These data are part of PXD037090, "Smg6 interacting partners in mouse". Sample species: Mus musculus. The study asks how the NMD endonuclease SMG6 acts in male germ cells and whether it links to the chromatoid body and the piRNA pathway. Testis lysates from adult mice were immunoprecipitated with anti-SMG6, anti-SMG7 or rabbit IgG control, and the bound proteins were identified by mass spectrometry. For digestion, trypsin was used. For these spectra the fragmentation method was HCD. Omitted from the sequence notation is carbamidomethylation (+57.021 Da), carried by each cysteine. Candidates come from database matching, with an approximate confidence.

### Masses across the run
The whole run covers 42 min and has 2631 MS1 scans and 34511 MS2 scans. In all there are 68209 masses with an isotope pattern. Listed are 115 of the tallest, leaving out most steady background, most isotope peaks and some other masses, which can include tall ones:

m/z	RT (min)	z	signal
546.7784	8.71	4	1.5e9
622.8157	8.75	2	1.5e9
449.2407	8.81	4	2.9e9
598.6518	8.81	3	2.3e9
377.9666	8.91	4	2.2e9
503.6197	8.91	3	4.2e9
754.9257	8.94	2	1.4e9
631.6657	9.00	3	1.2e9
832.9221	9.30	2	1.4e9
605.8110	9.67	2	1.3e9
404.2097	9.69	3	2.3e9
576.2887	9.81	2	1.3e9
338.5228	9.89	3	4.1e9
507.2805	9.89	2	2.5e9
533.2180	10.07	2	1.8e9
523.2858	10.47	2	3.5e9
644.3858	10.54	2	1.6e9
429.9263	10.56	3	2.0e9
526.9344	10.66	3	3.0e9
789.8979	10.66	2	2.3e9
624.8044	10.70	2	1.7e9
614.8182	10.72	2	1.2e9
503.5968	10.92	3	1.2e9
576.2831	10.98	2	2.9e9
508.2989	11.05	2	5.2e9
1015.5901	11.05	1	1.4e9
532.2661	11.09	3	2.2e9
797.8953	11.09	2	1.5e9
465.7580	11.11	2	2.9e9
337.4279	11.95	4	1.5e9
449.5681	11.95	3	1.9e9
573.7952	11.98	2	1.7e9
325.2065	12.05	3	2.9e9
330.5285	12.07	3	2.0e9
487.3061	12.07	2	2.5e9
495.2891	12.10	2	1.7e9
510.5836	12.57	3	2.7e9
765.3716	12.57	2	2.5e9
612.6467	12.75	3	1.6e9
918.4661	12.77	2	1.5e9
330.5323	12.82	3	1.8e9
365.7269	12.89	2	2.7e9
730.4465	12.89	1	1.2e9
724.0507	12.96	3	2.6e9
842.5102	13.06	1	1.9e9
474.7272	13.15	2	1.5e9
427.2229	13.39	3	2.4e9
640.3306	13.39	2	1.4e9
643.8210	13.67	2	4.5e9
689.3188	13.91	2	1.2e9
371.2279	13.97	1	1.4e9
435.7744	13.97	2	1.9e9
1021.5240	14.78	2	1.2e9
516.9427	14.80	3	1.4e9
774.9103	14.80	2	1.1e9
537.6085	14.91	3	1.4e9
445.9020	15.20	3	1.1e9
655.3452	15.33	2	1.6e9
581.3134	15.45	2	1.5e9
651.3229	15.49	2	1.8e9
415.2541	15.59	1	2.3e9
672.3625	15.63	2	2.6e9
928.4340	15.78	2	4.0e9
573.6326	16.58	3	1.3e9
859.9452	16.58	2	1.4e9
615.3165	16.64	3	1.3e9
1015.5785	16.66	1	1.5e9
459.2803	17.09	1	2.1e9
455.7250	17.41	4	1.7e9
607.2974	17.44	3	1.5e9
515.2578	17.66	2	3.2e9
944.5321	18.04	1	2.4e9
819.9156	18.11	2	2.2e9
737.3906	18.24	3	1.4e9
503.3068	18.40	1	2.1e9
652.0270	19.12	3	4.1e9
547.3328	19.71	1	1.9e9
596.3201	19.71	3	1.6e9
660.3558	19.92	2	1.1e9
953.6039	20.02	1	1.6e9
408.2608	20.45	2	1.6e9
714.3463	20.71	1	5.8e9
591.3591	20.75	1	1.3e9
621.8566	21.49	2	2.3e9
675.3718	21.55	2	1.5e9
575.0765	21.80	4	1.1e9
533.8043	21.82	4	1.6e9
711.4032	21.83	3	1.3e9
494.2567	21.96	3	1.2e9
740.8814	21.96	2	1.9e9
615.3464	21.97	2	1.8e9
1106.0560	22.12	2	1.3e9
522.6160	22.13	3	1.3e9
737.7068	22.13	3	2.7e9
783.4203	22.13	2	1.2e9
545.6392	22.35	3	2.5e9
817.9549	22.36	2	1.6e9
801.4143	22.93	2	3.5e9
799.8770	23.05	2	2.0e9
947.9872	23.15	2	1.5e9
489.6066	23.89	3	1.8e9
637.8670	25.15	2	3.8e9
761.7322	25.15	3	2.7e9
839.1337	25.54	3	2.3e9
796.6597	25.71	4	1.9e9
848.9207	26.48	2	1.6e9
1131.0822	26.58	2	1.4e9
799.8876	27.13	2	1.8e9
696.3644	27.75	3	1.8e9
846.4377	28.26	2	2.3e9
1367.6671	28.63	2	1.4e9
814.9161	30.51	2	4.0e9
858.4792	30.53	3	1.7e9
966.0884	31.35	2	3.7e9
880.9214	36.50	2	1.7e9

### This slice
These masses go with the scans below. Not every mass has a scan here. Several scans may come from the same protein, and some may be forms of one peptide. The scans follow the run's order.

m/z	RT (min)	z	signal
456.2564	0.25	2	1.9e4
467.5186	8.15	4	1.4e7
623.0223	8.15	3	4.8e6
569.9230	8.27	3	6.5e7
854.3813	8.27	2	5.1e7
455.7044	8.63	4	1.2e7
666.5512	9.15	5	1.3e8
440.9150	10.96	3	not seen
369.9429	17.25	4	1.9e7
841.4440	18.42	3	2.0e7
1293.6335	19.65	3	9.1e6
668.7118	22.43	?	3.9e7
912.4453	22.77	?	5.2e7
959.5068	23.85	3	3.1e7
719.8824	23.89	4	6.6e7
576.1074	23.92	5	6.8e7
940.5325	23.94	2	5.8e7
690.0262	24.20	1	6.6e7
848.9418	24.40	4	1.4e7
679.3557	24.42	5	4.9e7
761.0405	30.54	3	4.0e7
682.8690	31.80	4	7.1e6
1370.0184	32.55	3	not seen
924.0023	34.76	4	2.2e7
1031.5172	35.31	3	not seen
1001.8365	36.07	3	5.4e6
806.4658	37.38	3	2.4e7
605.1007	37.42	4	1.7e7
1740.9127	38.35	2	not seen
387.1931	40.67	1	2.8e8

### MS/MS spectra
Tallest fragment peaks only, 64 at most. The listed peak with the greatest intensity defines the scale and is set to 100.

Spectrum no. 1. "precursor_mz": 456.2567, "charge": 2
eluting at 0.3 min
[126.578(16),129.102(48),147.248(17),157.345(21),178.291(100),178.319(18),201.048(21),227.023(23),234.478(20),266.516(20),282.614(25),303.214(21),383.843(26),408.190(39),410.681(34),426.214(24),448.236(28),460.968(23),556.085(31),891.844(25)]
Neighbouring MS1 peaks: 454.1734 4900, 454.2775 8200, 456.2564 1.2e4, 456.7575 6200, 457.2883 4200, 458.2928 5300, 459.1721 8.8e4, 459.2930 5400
Labelled peaks:
y1-H2O: 129.102
y2: 303.214
ID: KDDLHRK
Probability: 0.60

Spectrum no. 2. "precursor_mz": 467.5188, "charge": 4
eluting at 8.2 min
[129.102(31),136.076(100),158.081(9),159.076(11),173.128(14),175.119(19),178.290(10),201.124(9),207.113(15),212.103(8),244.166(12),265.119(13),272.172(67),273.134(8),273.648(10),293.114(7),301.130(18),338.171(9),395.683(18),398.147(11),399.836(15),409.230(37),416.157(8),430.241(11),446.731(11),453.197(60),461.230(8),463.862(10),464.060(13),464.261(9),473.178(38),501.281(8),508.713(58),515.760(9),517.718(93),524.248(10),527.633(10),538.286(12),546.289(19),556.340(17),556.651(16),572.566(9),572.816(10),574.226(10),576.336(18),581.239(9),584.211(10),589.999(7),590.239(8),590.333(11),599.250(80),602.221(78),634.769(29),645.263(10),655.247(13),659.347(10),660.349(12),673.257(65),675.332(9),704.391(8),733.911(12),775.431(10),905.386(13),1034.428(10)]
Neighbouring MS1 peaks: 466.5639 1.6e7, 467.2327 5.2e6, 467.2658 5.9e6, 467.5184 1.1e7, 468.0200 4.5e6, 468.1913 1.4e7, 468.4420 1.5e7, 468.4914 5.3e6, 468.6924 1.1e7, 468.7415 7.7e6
Labelled peaks:
y1: 175.119
a2: 173.128
y13++: 733.911
y16+++ 13C: 590.333
b2: 201.124
y16+++: 589.999
ID: VTSLQGRPQDTKPGVKR
Probability: 0.90
Likely co-fragmented peptide: HYNGEAYEDDEHHPR (4+), giving y2 272.172, b2 301.130, y3 409.230, y4 546.289, y5 675.332, y7 905.386, y8 1034.428

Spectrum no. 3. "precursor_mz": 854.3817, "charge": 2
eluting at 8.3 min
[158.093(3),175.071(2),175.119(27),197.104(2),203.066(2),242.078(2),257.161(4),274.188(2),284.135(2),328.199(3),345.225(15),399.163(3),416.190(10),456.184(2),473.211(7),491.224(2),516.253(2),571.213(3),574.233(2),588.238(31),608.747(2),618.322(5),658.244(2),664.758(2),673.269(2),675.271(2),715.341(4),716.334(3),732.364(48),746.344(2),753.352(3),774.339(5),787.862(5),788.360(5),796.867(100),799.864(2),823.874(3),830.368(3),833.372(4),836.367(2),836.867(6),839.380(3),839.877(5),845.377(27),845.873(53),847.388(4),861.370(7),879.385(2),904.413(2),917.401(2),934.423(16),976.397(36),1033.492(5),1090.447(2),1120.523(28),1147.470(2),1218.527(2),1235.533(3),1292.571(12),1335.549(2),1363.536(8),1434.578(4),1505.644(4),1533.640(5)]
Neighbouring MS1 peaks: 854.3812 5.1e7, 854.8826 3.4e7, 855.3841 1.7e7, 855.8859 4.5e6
Labelled peaks:
y16++: 796.867
parent-NH3++: 845.873
y7: 732.364
b10: 976.397
b6: 588.238
y11: 1120.523
y1: 175.119
parent-H2O++: 845.377
y9: 934.423
y3: 345.225
y13: 1292.571
b4: 416.190
b14: 1363.536
b9: 861.370
b5: 473.211
b16: 1533.640
y10: 1033.492
b8: 774.339
y16-NH3++: 788.360
y6: 618.322
y16-H2O++: 787.862
y8: 847.388
y2-NH3: 257.161
a16: 1505.644
y7-NH3: 715.341
b15: 1434.578
a9: 833.372
y14-NH3++: 716.334
y3-NH3: 328.199
y15++: 753.352
y1-NH3: 158.093
b4-NH3: 399.163
y8-NH3: 830.368
b6-NH3: 571.213
b5-NH3: 456.184
b2: 203.066
b7: 675.271
b14-H2O++: 673.269
b11: 1090.447
b12++: 574.233
y2: 274.188
a8: 746.344
a2: 175.071
b13-H2O++: 608.747
b3-H2O: 242.078
y9-NH3: 917.401
b12: 1147.470
y12-NH3: 1218.527
a14: 1335.549
b7-NH3: 658.244
ID: DSGRGDSVSDNGSEAVR
Probability: 0.99

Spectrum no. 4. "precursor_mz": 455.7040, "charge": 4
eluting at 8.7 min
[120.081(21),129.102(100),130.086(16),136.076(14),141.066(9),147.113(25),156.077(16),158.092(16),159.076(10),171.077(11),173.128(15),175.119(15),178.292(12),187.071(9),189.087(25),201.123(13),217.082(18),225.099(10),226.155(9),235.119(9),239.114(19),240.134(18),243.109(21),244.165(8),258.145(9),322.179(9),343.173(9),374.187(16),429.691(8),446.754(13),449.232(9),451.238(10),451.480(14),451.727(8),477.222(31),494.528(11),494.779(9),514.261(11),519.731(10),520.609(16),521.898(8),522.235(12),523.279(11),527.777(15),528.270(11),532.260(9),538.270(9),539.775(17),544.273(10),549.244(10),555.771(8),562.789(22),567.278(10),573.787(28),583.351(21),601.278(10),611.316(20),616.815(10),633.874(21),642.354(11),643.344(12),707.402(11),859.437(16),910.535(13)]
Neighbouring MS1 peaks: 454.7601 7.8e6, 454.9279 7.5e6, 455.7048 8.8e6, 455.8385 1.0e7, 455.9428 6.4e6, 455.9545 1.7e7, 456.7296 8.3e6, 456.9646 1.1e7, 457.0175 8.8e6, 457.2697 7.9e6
Labelled peaks:
y4: 477.222
Imm-F: 120.081
y2: 243.109
y4++: 239.114
y1: 156.077
a2: 158.092
y13+++ 13C: 522.235
y2-H2O: 225.099
y13+++: 521.898
ID: NAAHQNKFGEDMPHSH
Probability: 0.90

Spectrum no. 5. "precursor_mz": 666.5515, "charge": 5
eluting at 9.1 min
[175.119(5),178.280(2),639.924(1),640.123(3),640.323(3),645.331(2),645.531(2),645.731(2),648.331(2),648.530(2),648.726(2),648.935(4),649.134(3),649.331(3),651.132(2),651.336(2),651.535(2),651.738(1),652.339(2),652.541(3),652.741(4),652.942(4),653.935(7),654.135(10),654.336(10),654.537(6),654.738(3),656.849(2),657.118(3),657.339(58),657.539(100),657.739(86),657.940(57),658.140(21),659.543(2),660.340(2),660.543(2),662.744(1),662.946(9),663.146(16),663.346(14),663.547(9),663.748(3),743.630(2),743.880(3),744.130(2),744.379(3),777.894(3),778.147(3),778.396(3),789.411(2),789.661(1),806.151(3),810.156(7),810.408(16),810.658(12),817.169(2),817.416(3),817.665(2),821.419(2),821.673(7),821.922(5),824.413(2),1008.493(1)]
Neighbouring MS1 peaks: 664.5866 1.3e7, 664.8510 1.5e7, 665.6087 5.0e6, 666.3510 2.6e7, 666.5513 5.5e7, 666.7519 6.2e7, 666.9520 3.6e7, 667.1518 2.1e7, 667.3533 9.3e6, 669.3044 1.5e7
Labelled peaks: -
ID: not identified

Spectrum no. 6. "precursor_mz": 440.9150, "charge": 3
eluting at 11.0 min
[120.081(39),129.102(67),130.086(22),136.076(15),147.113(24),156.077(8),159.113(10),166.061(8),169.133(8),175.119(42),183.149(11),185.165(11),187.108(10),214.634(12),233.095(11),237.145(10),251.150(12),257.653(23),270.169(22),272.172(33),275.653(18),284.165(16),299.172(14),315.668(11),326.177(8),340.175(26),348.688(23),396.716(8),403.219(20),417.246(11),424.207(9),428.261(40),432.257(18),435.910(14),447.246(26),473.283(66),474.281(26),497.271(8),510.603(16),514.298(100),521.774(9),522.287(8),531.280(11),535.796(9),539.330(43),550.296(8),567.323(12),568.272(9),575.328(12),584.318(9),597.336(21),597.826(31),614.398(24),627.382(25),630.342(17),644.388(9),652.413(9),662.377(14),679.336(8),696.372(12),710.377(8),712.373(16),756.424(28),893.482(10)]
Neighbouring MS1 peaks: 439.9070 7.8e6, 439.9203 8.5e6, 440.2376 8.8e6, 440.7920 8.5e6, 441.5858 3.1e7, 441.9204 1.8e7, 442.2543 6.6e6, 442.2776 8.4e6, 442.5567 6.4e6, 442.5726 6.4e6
Labelled peaks:
y1-H2O: 129.102
y1: 147.113
y1-NH3: 130.086
y11+++: 403.219
y6: 662.377
b2: 251.150
y5-H2O: 531.280
y10++: 535.796
ID: IHGLTHLDSVTK
Probability: 0.90

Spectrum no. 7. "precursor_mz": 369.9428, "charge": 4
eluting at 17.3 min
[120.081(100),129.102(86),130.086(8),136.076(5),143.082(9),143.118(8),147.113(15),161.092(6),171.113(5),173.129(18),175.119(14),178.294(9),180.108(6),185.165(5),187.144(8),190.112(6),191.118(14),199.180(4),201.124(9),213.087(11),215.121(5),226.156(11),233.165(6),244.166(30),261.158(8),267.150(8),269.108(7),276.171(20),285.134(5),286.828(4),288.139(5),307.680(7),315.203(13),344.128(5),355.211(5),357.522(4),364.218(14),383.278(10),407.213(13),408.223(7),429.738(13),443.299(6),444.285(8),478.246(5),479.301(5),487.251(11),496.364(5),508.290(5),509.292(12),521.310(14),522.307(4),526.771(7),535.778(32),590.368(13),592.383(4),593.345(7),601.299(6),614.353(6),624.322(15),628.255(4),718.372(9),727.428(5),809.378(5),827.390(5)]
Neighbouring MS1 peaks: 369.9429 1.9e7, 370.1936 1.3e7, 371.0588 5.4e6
Labelled peaks:
Imm-F: 120.081
y1-H2O: 129.102
y9++: 535.778
y2: 244.166
b2: 276.171
y1: 147.113
y6++: 364.218
y5: 590.368
y7++: 429.738
y3: 315.203
b3: 407.213
y8++: 487.251
y2-H2O: 226.156
int(PD): 213.087
y1-NH3: 130.086
int(MH): 269.108
y9-H2O++: 526.771
y10++: 601.299
y4: 443.299
y6: 727.428
int(MPD): 344.128
y8-H2O++: 478.246
int(HF): 285.134
y7+++: 286.828
y9+++: 357.522
int(PDMHF): 628.255
ID: FKMPDMHFKAPK
Probability: 0.99

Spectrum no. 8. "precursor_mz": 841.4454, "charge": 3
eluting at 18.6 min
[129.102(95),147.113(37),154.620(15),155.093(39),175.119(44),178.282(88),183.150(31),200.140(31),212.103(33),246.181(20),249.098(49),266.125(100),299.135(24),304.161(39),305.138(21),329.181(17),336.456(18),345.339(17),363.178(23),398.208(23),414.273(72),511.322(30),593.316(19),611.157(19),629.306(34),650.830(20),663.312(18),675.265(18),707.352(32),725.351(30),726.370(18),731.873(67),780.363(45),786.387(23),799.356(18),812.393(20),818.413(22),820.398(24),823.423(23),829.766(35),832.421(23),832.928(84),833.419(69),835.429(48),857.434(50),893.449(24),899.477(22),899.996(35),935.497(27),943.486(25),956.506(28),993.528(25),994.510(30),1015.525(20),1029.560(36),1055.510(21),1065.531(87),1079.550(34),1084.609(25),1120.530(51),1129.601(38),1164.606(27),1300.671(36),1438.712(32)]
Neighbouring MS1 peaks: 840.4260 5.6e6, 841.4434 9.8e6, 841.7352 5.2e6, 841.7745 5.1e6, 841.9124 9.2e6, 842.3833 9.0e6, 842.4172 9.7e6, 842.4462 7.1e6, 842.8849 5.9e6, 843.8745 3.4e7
Labelled peaks:
b2: 266.125
y1-H2O: 129.102
y4: 414.273
y8: 857.434
b2-NH3: 249.098
parent-H2O+++: 835.429
y1: 147.113
y12: 1300.671
b14: 1438.712
b7-H2O: 707.352
b7: 725.351
y9: 956.506
b9: 935.497
y19++: 993.528
y10: 1084.609
b7++: 363.178
y7: 786.387
y17++: 899.477
y12++: 650.830
y2: 246.181
y6++: 329.181
ID: HQTVASTPLTSVTDKVAENEPAVK
Probability: 0.99

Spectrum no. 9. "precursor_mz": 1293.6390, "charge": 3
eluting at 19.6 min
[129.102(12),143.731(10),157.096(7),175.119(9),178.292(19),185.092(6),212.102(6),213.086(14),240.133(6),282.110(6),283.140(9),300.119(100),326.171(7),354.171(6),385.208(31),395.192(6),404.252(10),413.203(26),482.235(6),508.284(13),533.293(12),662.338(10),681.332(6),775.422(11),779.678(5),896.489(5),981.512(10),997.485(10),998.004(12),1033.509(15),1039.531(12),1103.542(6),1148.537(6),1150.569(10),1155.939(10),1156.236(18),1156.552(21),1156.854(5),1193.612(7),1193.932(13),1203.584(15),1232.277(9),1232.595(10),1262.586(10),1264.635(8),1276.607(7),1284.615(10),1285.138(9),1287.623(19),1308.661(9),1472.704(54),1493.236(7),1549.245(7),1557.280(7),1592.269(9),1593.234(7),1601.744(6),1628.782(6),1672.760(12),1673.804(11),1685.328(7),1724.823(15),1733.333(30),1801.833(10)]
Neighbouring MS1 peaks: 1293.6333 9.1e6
Labelled peaks: -
ID: no reliable match

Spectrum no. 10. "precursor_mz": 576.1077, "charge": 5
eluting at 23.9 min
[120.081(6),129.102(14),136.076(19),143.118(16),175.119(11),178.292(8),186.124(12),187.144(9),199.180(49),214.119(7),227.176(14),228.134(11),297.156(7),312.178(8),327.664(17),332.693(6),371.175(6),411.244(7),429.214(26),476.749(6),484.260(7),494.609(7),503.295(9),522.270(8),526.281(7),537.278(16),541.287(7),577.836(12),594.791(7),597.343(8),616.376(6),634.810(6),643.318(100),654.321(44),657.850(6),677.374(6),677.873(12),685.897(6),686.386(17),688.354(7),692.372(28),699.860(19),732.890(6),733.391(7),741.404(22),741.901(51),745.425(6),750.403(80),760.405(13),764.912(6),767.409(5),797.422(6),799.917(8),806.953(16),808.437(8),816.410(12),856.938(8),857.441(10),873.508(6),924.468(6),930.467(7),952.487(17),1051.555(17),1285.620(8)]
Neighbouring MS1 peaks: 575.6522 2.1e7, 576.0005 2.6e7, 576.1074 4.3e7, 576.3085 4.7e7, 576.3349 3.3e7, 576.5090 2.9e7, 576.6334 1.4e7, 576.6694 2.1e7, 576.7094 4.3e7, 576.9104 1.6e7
Labelled peaks:
y10++: 643.318
b7: 692.372
y10+++: 429.214
Imm-Y: 136.076
y11++: 699.860
b10: 1051.555
int(PYVINV): 686.386
b9: 952.487
a2: 143.118
y8++: 537.278
y6: 816.410
y1: 175.119
y14++ 13C: 857.441
y2: 312.178
y14++: 856.938
y10: 1285.620
y13++: 799.917
b10++: 526.281
b6++: 297.156
y9++: 594.791
y3: 411.244
y5: 688.354
y10-NH3++: 634.810
b9++: 476.749
ID: GIDIHGVPYVINVTLPDEKQNYVHR
Probability: 0.99
Likely co-fragmented peptide: EAPCILIYIPDGHTK (3+), giving y6 654.321, y7 767.409, b7 797.422, y8 930.467

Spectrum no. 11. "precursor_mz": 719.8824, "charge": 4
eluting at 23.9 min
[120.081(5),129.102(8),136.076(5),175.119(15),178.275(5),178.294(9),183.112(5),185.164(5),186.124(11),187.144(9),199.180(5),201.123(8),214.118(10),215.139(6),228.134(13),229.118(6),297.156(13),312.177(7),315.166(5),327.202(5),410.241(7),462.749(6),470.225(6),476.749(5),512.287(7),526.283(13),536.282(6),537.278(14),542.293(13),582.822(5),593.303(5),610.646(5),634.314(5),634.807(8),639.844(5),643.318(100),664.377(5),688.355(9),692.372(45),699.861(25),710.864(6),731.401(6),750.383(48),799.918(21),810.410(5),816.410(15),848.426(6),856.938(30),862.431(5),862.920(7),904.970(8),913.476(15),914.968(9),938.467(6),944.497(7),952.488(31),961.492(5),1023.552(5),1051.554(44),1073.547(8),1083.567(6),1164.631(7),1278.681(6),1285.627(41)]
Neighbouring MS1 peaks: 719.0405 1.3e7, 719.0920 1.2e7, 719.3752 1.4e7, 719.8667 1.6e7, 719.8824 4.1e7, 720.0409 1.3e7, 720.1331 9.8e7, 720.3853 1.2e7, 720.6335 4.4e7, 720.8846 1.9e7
Same neutral mass as scan 10, at another charge and at about the same time. Recurring here: that scan's y5, y6, y8++, y10, y10++, y11++, y13++ and y14++.
Labelled peaks:
y10++: 643.318
y12++: 750.383
b7: 692.372
b10: 1051.554
y10: 1285.627
b9: 952.488
y14++: 856.938
y11++: 699.861
y13++: 799.918
y15++: 913.476
y1: 175.119
y6: 816.410
y8++: 537.278
int(IN): 228.134
b6++: 297.156
b10++: 526.283
int(NV-CO): 186.124
int(NV): 214.118
int(TL-CO): 187.144
y5: 688.355
int(VT): 201.123
y10-NH3++: 634.807
y8: 1073.547
y15-NH3++: 904.970
y2: 312.177
b11: 1164.631
y7: 944.497
y14-NH3++: 848.426
b12: 1278.681
int(ID): 229.118
b5: 536.282
int(PDEK): 470.225
int(TL): 215.139
b12++: 639.844
b9++: 476.749
int(NVT): 315.166
Imm-Y: 136.076
b6: 593.303
y10-H2O++: 634.314
int(VIN): 327.202
b11++: 582.822
a7: 664.377
int(VT-H2O): 183.112
ID: GIDIHGVPYVINVTLPDEKQNYVHR
Probability: 0.99

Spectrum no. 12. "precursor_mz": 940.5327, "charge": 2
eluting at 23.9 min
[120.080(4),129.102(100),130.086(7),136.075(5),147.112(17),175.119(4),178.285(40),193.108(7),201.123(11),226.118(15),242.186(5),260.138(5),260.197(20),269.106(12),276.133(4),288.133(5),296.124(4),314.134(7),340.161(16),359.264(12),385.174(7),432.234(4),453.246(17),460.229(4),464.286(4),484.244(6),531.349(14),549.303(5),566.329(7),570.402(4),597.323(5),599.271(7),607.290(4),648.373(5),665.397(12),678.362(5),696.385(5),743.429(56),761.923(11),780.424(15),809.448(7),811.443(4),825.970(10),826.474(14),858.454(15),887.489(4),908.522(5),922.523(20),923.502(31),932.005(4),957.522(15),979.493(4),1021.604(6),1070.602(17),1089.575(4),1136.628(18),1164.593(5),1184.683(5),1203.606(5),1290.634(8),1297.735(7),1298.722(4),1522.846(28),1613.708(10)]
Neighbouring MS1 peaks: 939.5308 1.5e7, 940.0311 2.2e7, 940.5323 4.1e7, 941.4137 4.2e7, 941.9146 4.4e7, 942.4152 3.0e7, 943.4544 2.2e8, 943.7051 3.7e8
Labelled peaks:
y1-H2O: 129.102
y7: 743.429
y14: 1522.846
y2: 260.197
b8: 922.523
b10: 1136.628
y1: 147.112
y10: 1070.602
int(PQNL): 453.246
int(PQN): 340.161
y8: 858.454
y9: 957.522
y15++ 13C: 826.474
y5: 531.349
int(PQNLLV): 665.397
y3: 359.264
y14++: 761.923
a2: 201.123
y15++: 825.970
y12: 1297.735
y1-NH3: 130.086
b7: 809.448
int(PDTA): 385.174
int(PDT): 314.134
int(PQNLL): 566.329
b9: 1021.604
b6-H2O: 678.362
int(PDTAVL): 597.323
y2-H2O: 242.186
int(PDT-H2O): 296.124
ID: DIKPQNLLVDPDTAVLK selected as M+1
Probability: 0.90

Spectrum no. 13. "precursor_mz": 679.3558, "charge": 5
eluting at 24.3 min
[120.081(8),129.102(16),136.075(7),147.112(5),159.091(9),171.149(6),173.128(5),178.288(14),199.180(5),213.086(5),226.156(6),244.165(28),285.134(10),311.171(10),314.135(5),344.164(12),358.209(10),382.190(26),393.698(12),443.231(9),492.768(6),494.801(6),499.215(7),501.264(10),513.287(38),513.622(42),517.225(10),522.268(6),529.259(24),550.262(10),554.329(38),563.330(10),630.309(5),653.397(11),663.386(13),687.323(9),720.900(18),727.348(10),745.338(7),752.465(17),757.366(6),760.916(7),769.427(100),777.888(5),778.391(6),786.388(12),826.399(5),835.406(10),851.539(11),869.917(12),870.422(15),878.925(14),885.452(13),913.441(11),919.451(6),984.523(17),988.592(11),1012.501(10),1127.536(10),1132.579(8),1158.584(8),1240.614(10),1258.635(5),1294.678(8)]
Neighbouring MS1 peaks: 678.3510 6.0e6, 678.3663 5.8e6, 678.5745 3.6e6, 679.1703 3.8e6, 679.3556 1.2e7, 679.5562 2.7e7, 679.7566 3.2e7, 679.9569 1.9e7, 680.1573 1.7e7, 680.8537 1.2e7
Labelled peaks:
y14++: 769.427
y14+++ 13C: 513.622
y14+++: 513.287
y5: 554.329
y2: 244.165
b3: 382.190
b4: 529.259
y13++: 720.900
y7: 752.465
y18++: 984.523
y1-H2O: 129.102
b15-H2O++ 13C: 870.422
b15++: 878.925
y12++: 663.386
b15-H2O++: 869.917
b7: 913.441
y9: 988.592
y8: 851.539
y6: 653.397
b14++: 835.406
b10: 1240.614
b9: 1127.536
y10++: 563.330
a4: 501.264
y3: 358.209
b8: 1012.501
int(PVN): 311.171
int(PDTVH): 550.262
int(HF): 285.134
int(PDTVHH): 687.323
Imm-W: 159.091
Imm-F: 120.081
y14-NH3++: 760.916
y9++: 494.801
y2-H2O: 226.156
b16-H2O++: 919.451
b13++ 13C: 778.391
int(PD): 213.086
b14-H2O++: 826.399
b13++: 777.888
y1: 147.112
int(PDT): 314.135
ID: IMHFPTWVDLKGEDSVPDTVHHVVVPVNPK
Probability: 0.99

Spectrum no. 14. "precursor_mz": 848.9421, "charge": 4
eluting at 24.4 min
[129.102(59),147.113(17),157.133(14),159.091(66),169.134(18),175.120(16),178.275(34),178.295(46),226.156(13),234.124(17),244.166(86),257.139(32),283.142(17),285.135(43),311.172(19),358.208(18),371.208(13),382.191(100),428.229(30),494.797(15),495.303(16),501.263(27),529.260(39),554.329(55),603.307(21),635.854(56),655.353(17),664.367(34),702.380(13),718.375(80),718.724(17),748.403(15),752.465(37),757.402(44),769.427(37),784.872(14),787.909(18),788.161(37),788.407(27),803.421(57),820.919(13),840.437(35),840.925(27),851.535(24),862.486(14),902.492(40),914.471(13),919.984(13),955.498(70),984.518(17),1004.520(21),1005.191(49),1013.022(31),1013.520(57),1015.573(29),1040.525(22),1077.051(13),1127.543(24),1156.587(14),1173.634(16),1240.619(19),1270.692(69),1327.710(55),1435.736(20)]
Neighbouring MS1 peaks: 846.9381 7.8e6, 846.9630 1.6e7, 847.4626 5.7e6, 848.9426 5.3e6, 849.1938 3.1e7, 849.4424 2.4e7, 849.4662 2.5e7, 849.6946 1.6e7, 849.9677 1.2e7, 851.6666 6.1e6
The same neutral mass as scan 13, in a different charge state and at about the same time. Shared peaks include scan 13's y2, y3, y5, y7, y8, y9++, y14++ and y18++.
Labelled peaks:
b3: 382.191
y2: 244.166
y20+++: 718.375
y26+++: 955.498
Imm-W: 159.091
y1-H2O: 129.102
y19++ 13C: 1013.520
y5: 554.329
b4: 529.260
y14++: 769.427
y7: 752.465
y28++++ 13C: 788.161
y19++: 1013.022
y28++++ 13C2: 788.407
a4: 501.263
y8: 851.535
b9: 1127.543
y27+++: 1004.520
b10: 1240.619
int(PVN): 311.172
y28++++: 787.909
y3: 358.208
y1: 147.113
y18++: 984.518
y9++ 13C: 495.303
y9++: 494.797
y16++: 862.486
y2-H2O: 226.156
y17++: 919.984
ID: IMHFPTWVDLKGEDSVPDTVHHVVVPVNPK
Probability: 0.99

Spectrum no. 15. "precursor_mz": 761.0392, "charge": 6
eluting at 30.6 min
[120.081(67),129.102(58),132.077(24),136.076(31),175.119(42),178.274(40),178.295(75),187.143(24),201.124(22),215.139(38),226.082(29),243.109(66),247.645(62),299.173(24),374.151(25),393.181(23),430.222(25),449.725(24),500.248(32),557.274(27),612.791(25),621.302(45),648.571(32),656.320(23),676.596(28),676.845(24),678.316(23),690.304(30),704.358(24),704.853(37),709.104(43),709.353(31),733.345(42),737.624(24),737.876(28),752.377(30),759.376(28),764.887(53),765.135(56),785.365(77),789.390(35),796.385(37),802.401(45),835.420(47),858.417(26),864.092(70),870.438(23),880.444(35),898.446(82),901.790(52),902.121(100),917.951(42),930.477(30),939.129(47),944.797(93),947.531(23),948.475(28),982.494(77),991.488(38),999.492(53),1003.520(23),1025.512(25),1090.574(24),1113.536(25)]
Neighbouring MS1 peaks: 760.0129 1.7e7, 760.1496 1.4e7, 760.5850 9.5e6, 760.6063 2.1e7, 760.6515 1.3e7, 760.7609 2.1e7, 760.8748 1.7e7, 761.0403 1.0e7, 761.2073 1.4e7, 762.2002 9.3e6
Labelled peaks: -
ID: unknown

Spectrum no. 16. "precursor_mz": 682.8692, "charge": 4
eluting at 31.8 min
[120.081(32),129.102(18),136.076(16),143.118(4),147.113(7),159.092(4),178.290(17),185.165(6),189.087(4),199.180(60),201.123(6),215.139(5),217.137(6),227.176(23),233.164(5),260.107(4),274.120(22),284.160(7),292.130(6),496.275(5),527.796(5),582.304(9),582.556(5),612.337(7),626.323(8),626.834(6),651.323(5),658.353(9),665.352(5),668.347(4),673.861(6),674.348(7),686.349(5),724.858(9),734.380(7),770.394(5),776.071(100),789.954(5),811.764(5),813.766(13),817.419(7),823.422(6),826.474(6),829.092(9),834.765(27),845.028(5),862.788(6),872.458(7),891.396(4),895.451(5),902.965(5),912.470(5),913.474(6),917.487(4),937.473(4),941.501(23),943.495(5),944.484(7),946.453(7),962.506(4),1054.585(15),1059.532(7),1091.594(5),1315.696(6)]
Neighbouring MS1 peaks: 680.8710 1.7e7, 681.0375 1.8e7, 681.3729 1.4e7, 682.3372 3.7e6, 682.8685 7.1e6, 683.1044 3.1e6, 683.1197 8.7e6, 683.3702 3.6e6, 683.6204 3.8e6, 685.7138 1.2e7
Labelled peaks:
a2: 199.180
Imm-F: 120.081
y22+++: 834.765
y8: 941.501
b2: 227.176
y1-H2O: 129.102
y9: 1054.585
y11++: 658.353
y22++++: 626.323
y16++: 944.484
y1: 147.113
y19+++: 734.380
y23+++: 872.458
y5: 612.337
y7: 826.474
y11: 1315.696
y9++: 527.796
ID: IISTLANKSDEIQNFIDTLNHTLK
Probability: 0.90

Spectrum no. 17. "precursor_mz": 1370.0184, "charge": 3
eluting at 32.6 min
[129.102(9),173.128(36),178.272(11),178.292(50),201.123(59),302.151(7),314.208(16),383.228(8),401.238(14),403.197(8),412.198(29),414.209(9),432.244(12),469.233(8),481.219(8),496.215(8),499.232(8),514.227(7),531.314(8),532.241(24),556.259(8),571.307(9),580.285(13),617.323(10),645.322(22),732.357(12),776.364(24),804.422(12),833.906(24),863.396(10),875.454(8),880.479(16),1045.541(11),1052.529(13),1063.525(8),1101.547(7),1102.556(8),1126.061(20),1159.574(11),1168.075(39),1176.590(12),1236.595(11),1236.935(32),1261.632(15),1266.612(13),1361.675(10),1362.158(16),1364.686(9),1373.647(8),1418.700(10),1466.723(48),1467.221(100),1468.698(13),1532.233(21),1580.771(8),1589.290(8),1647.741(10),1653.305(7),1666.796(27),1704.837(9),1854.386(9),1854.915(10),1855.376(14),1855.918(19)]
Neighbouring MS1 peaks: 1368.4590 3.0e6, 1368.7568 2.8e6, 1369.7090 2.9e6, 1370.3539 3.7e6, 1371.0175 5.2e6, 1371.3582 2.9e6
Labelled peaks:
y26++ 13C: 1467.221
b2: 201.123
y26++: 1466.723
y21++: 1168.075
a2: 173.128
int(PWQ): 412.198
y15: 1666.796
y14-H2O++: 776.364
y15++: 833.906
int(PGFTE): 532.241
int(PGFTEI): 645.322
y27++: 1532.233
y8: 880.479
b3: 314.208
b4: 401.238
y13: 1468.698
y10: 1052.529
b11: 1176.590
y4: 432.244
y21-NH3++: 1159.574
b10: 1045.541
y1-H2O: 129.102
y33++: 1854.386
int(PWQS): 499.232
int(PGFT): 403.197
b4-H2O: 383.228
int(PLEES): 556.259
y5: 531.314
int(PGF): 302.151
y29++: 1653.305
ID: TVISPGFTEIMPWQSVPLEESLPTCQKGDTFTVGEVK
Probability: 0.90

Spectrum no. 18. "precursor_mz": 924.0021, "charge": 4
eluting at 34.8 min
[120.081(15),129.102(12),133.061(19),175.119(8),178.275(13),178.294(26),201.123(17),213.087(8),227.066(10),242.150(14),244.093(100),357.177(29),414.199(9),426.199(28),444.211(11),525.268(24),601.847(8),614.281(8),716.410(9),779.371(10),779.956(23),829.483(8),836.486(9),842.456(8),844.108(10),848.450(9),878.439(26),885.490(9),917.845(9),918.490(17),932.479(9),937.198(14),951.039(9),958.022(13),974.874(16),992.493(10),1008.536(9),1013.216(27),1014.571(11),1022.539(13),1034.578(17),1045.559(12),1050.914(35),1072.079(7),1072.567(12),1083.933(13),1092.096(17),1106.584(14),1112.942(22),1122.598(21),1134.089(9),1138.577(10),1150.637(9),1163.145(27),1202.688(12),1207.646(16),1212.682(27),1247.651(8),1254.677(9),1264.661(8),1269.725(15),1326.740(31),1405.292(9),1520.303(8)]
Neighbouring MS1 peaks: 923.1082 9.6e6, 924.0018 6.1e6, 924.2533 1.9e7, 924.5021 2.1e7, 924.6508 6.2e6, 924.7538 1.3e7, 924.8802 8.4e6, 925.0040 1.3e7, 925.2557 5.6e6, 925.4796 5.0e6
Labelled peaks:
b2: 244.093
y30+++: 1050.914
y25++: 1326.740
b3: 357.177
b4-H2O: 426.199
y29+++: 1013.216
y22++: 1163.145
y23++: 1212.682
b5-H2O: 525.268
y32+++: 1112.942
y19++: 1034.578
int(LS): 201.123
y28+++: 974.874
int(QL): 242.150
y31+++: 1083.933
y11: 1202.688
b4: 444.211
b2-NH3: 227.066
y26+++: 917.845
y33+++: 1150.637
y6: 716.410
y11++: 601.847
y7: 829.483
y1: 175.119
ID: DQLSVLDNGVDIVVGTPGRLDDLVSTGKLNLSQVR
Probability: 0.90

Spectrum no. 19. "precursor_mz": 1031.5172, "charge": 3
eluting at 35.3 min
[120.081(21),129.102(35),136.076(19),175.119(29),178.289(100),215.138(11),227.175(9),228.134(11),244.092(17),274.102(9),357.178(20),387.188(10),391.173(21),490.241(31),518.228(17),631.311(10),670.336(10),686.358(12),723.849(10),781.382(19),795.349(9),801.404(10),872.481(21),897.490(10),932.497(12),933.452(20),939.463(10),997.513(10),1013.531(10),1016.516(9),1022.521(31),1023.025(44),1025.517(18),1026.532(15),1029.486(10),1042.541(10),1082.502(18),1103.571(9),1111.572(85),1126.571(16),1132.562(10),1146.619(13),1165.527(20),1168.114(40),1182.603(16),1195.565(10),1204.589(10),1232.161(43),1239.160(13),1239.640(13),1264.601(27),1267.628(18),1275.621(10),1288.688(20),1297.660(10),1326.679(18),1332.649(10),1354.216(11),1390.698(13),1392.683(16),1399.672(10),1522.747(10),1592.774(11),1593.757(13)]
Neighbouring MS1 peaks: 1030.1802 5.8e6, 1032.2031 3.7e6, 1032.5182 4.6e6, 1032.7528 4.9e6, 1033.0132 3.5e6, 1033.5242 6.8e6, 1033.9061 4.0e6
Labelled peaks:
y1: 175.119
Imm-F: 120.081
y9: 1082.502
y13: 1593.757
y11: 1332.649
y10: 1195.565
y12++: 723.849
b12: 1297.660
ID: DLNLAGLRDLTDLSFNHLSSCFPSLER selected as M+2
Probability: 0.80

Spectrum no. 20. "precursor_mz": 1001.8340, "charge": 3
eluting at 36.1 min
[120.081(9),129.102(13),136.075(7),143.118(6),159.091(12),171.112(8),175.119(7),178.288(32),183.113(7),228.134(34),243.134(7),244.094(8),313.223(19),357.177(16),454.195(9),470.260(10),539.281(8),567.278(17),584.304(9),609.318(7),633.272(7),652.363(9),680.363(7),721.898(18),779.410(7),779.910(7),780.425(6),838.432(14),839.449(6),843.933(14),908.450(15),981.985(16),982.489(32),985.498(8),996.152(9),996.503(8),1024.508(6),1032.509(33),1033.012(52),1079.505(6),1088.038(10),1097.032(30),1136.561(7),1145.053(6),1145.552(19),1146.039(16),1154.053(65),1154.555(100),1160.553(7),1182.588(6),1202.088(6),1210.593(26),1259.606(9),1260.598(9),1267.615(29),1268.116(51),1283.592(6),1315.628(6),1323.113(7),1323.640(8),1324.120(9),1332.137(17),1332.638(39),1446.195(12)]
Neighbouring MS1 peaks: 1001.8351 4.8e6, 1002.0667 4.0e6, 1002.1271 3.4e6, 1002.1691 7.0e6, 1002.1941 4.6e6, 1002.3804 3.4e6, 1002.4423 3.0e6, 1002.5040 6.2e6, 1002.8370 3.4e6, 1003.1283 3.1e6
Labelled peaks:
y19++ 13C: 1154.555
y19++: 1154.053
y17++ 13C: 1033.012
y21++ 13C: 1268.116
y22++ 13C: 1332.638
b3: 228.134
y17++: 1032.509
y16++ 13C: 982.489
y18++: 1097.032
y21++: 1267.615
y20++: 1210.593
y12++: 721.898
b6-NH3: 567.278
y22++: 1332.137
int(LEN): 357.177
y16++: 981.985
y15++: 908.450
y14++: 843.933
b5: 470.260
parent-NH3+++: 996.152
Imm-F: 120.081
b6: 584.304
b2: 171.112
int(EN): 244.094
b7-NH3: 680.363
int(LE): 243.134
y5: 633.272
y13++ 13C: 779.910
y1: 175.119
y13++: 779.410
y19-H2O++: 1145.053
y20-NH3++: 1202.088
a2: 143.118
ID: IGGLENLNETFEEDIIQSVLRPSNCR
Probability: 0.99

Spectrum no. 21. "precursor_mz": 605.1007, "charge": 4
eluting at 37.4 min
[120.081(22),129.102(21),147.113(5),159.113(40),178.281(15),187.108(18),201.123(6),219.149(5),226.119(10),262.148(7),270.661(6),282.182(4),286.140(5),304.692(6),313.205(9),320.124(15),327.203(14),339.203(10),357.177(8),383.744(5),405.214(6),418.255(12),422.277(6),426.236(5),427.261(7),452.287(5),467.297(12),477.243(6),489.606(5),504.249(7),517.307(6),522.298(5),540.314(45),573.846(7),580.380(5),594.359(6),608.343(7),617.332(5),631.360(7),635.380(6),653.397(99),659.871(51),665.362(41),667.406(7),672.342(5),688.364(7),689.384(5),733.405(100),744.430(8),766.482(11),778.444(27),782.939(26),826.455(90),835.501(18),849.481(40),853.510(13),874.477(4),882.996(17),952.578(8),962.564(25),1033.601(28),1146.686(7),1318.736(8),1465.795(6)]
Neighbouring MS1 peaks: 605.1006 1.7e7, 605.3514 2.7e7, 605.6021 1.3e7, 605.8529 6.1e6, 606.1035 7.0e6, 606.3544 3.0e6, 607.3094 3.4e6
Labelled peaks:
y14++: 733.405
b6: 653.397
y16++: 826.455
y13++: 659.871
b5: 540.314
y6: 665.362
y8: 849.481
a2: 159.113
y10: 1033.601
y7: 778.444
y15++: 782.939
y9: 962.564
Imm-F: 120.081
y1-H2O: 129.102
b8-H2O: 835.501
b2: 187.108
y17++: 882.996
int(FGD): 320.124
b6++: 327.203
b8: 853.510
int(KPQI): 467.297
b8-H2O++: 418.255
b7: 766.482
int(PQI): 339.203
int(PQ): 226.119
int(GDIA): 357.177
y13: 1318.736
b9: 952.578
y21+++: 744.430
y11++: 573.846
y12++: 631.360
y5: 608.343
b8++: 427.261
y11: 1146.686
b5-NH3++: 262.148
int(EFK): 405.214
int(LS): 201.123
y10++: 517.307
y3: 422.277
b5++: 270.661
y14: 1465.795
y15+++: 522.298
y1: 147.113
b7++: 383.744
int(GDI): 286.140
int(PQIL): 452.287
y17-NH3++: 874.477
ID: SVKPQILSVFGDIALAIGGEFKK
Probability: 0.99

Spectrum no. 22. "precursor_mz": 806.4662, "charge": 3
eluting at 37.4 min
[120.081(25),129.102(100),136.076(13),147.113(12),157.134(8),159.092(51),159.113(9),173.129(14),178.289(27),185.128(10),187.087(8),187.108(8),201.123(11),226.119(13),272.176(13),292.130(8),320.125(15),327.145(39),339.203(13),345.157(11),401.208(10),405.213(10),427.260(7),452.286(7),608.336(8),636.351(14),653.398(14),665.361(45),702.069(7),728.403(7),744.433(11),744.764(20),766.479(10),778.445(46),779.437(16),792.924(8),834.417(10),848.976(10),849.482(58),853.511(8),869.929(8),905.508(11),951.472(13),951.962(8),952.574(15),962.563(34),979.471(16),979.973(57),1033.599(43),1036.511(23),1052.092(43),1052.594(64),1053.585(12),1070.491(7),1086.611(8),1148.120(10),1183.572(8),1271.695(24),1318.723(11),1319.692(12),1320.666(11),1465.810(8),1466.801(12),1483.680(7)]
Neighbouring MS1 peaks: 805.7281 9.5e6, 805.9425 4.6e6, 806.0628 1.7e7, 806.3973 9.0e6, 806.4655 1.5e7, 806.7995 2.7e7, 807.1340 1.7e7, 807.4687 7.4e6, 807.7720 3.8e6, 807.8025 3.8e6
The same neutral mass as scan 21, at another charge and at about the same time. Shared peaks include scan 21's y6, y7, y8, y9, y10, y13, y14 and y21+++.
Labelled peaks:
y1-H2O: 129.102
y20++ 13C: 1052.594
y8: 849.482
y7: 778.445
y6: 665.361
y20++: 1052.092
y10: 1033.599
y9: 962.563
Imm-F: 120.081
b12: 1271.695
y21+++ 13C: 744.764
b9: 952.574
int(FGD): 320.125
b12++: 636.351
b6: 653.398
int(PQI): 339.203
y1: 147.113
y14 13C: 1466.801
y21+++: 744.433
y13: 1318.723
int(EFK): 405.213
b7: 766.479
a2: 159.113
y5: 608.336
b8: 853.511
b2: 187.108
y14: 1465.810
b14++: 728.403
int(PQIL): 452.286
b8++: 427.260
ID: SVKPQILSVFGDIALAIGGEFKK
Probability: 0.99

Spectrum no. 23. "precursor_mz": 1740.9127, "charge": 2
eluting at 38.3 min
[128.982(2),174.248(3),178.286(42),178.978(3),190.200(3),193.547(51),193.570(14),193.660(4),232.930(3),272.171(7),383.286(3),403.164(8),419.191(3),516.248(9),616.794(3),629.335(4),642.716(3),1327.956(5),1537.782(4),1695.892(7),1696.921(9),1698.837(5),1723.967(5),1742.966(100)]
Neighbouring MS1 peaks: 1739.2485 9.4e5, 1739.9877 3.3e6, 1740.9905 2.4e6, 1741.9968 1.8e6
Labelled peaks:
b4: 516.248
b3: 403.164
y15: 1695.892
y2: 272.171
b5: 629.335
ID: ICELLPEAAINDVYLAPLLQCLIEGLSAEPR
Probability: 0.60

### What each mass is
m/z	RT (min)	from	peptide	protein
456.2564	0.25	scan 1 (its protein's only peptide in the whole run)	KDDLHRK (uncertain)	Tmem11, if the peptide is right (rests on one peptide)
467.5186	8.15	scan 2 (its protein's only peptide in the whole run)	VTSLQGRPQDTKPGVKR	Rbm33 (rests on one peptide)
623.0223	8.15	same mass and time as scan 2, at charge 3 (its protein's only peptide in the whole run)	VTSLQGRPQDTKPGVKR	Rbm33 (rests on one peptide)
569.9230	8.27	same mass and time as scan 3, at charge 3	DSGRGDSVSDNGSEAVR	Pdcd4
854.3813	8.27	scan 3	DSGRGDSVSDNGSEAVR	Pdcd4
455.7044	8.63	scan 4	NAAHQNKFGEDMPHSH	Hdac6
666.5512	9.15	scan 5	unassigned	-
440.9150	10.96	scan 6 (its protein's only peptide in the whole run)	IHGLTHLDSVTK	Brcc3dc (rests on one peptide)
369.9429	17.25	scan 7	FKMPDMHFKAPK	Ahnak
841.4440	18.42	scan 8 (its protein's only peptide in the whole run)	HQTVASTPLTSVTDKVAENEPAVK	Anln (rests on one peptide)
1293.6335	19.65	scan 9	unassigned	-
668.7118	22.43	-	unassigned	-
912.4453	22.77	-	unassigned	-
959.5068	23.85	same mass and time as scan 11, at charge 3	GIDIHGVPYVINVTLPDEKQNYVHR	Ddx1
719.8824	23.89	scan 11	GIDIHGVPYVINVTLPDEKQNYVHR	Ddx1
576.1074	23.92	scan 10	GIDIHGVPYVINVTLPDEKQNYVHR	Ddx1
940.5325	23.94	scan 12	DIKPQNLLVDPDTAVLK selected as M+1	Gsk3a
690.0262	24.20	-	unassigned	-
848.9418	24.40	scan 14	IMHFPTWVDLKGEDSVPDTVHHVVVPVNPK	Ddx1
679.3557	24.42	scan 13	IMHFPTWVDLKGEDSVPDTVHHVVVPVNPK	Ddx1
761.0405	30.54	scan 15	unassigned	-
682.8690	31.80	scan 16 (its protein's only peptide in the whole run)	IISTLANKSDEIQNFIDTLNHTLK	Fsd1l (rests on one peptide)
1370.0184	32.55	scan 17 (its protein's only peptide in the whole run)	TVISPGFTEIMPWQSVPLEESLPTCQKGDTFTVGEVK	Top3b (rests on one peptide)
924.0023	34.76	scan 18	DQLSVLDNGVDIVVGTPGRLDDLVSTGKLNLSQVR	Ddx1
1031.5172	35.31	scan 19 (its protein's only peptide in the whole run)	DLNLAGLRDLTDLSFNHLSSCFPSLER selected as M+2 (uncertain)	Fbxl9, if the peptide is right (rests on one peptide)
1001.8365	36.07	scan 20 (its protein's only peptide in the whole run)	IGGLENLNETFEEDIIQSVLRPSNCR	Wapl (rests on one peptide)
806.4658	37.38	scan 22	SVKPQILSVFGDIALAIGGEFKK	Kpnb1
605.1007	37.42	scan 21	SVKPQILSVFGDIALAIGGEFKK	Kpnb1
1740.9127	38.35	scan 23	ICELLPEAAINDVYLAPLLQCLIEGLSAEPR (uncertain)	Kpnb1, if the peptide is right
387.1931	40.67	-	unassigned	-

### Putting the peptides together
- Scans 10, 11, 13, 14 and 18: 3 peptides of ATP-dependent RNA helicase DDX1 (Ddx1, Q91VR5). These scans cover residues 331-365, 422-451 and 578-602 of its 740 residues.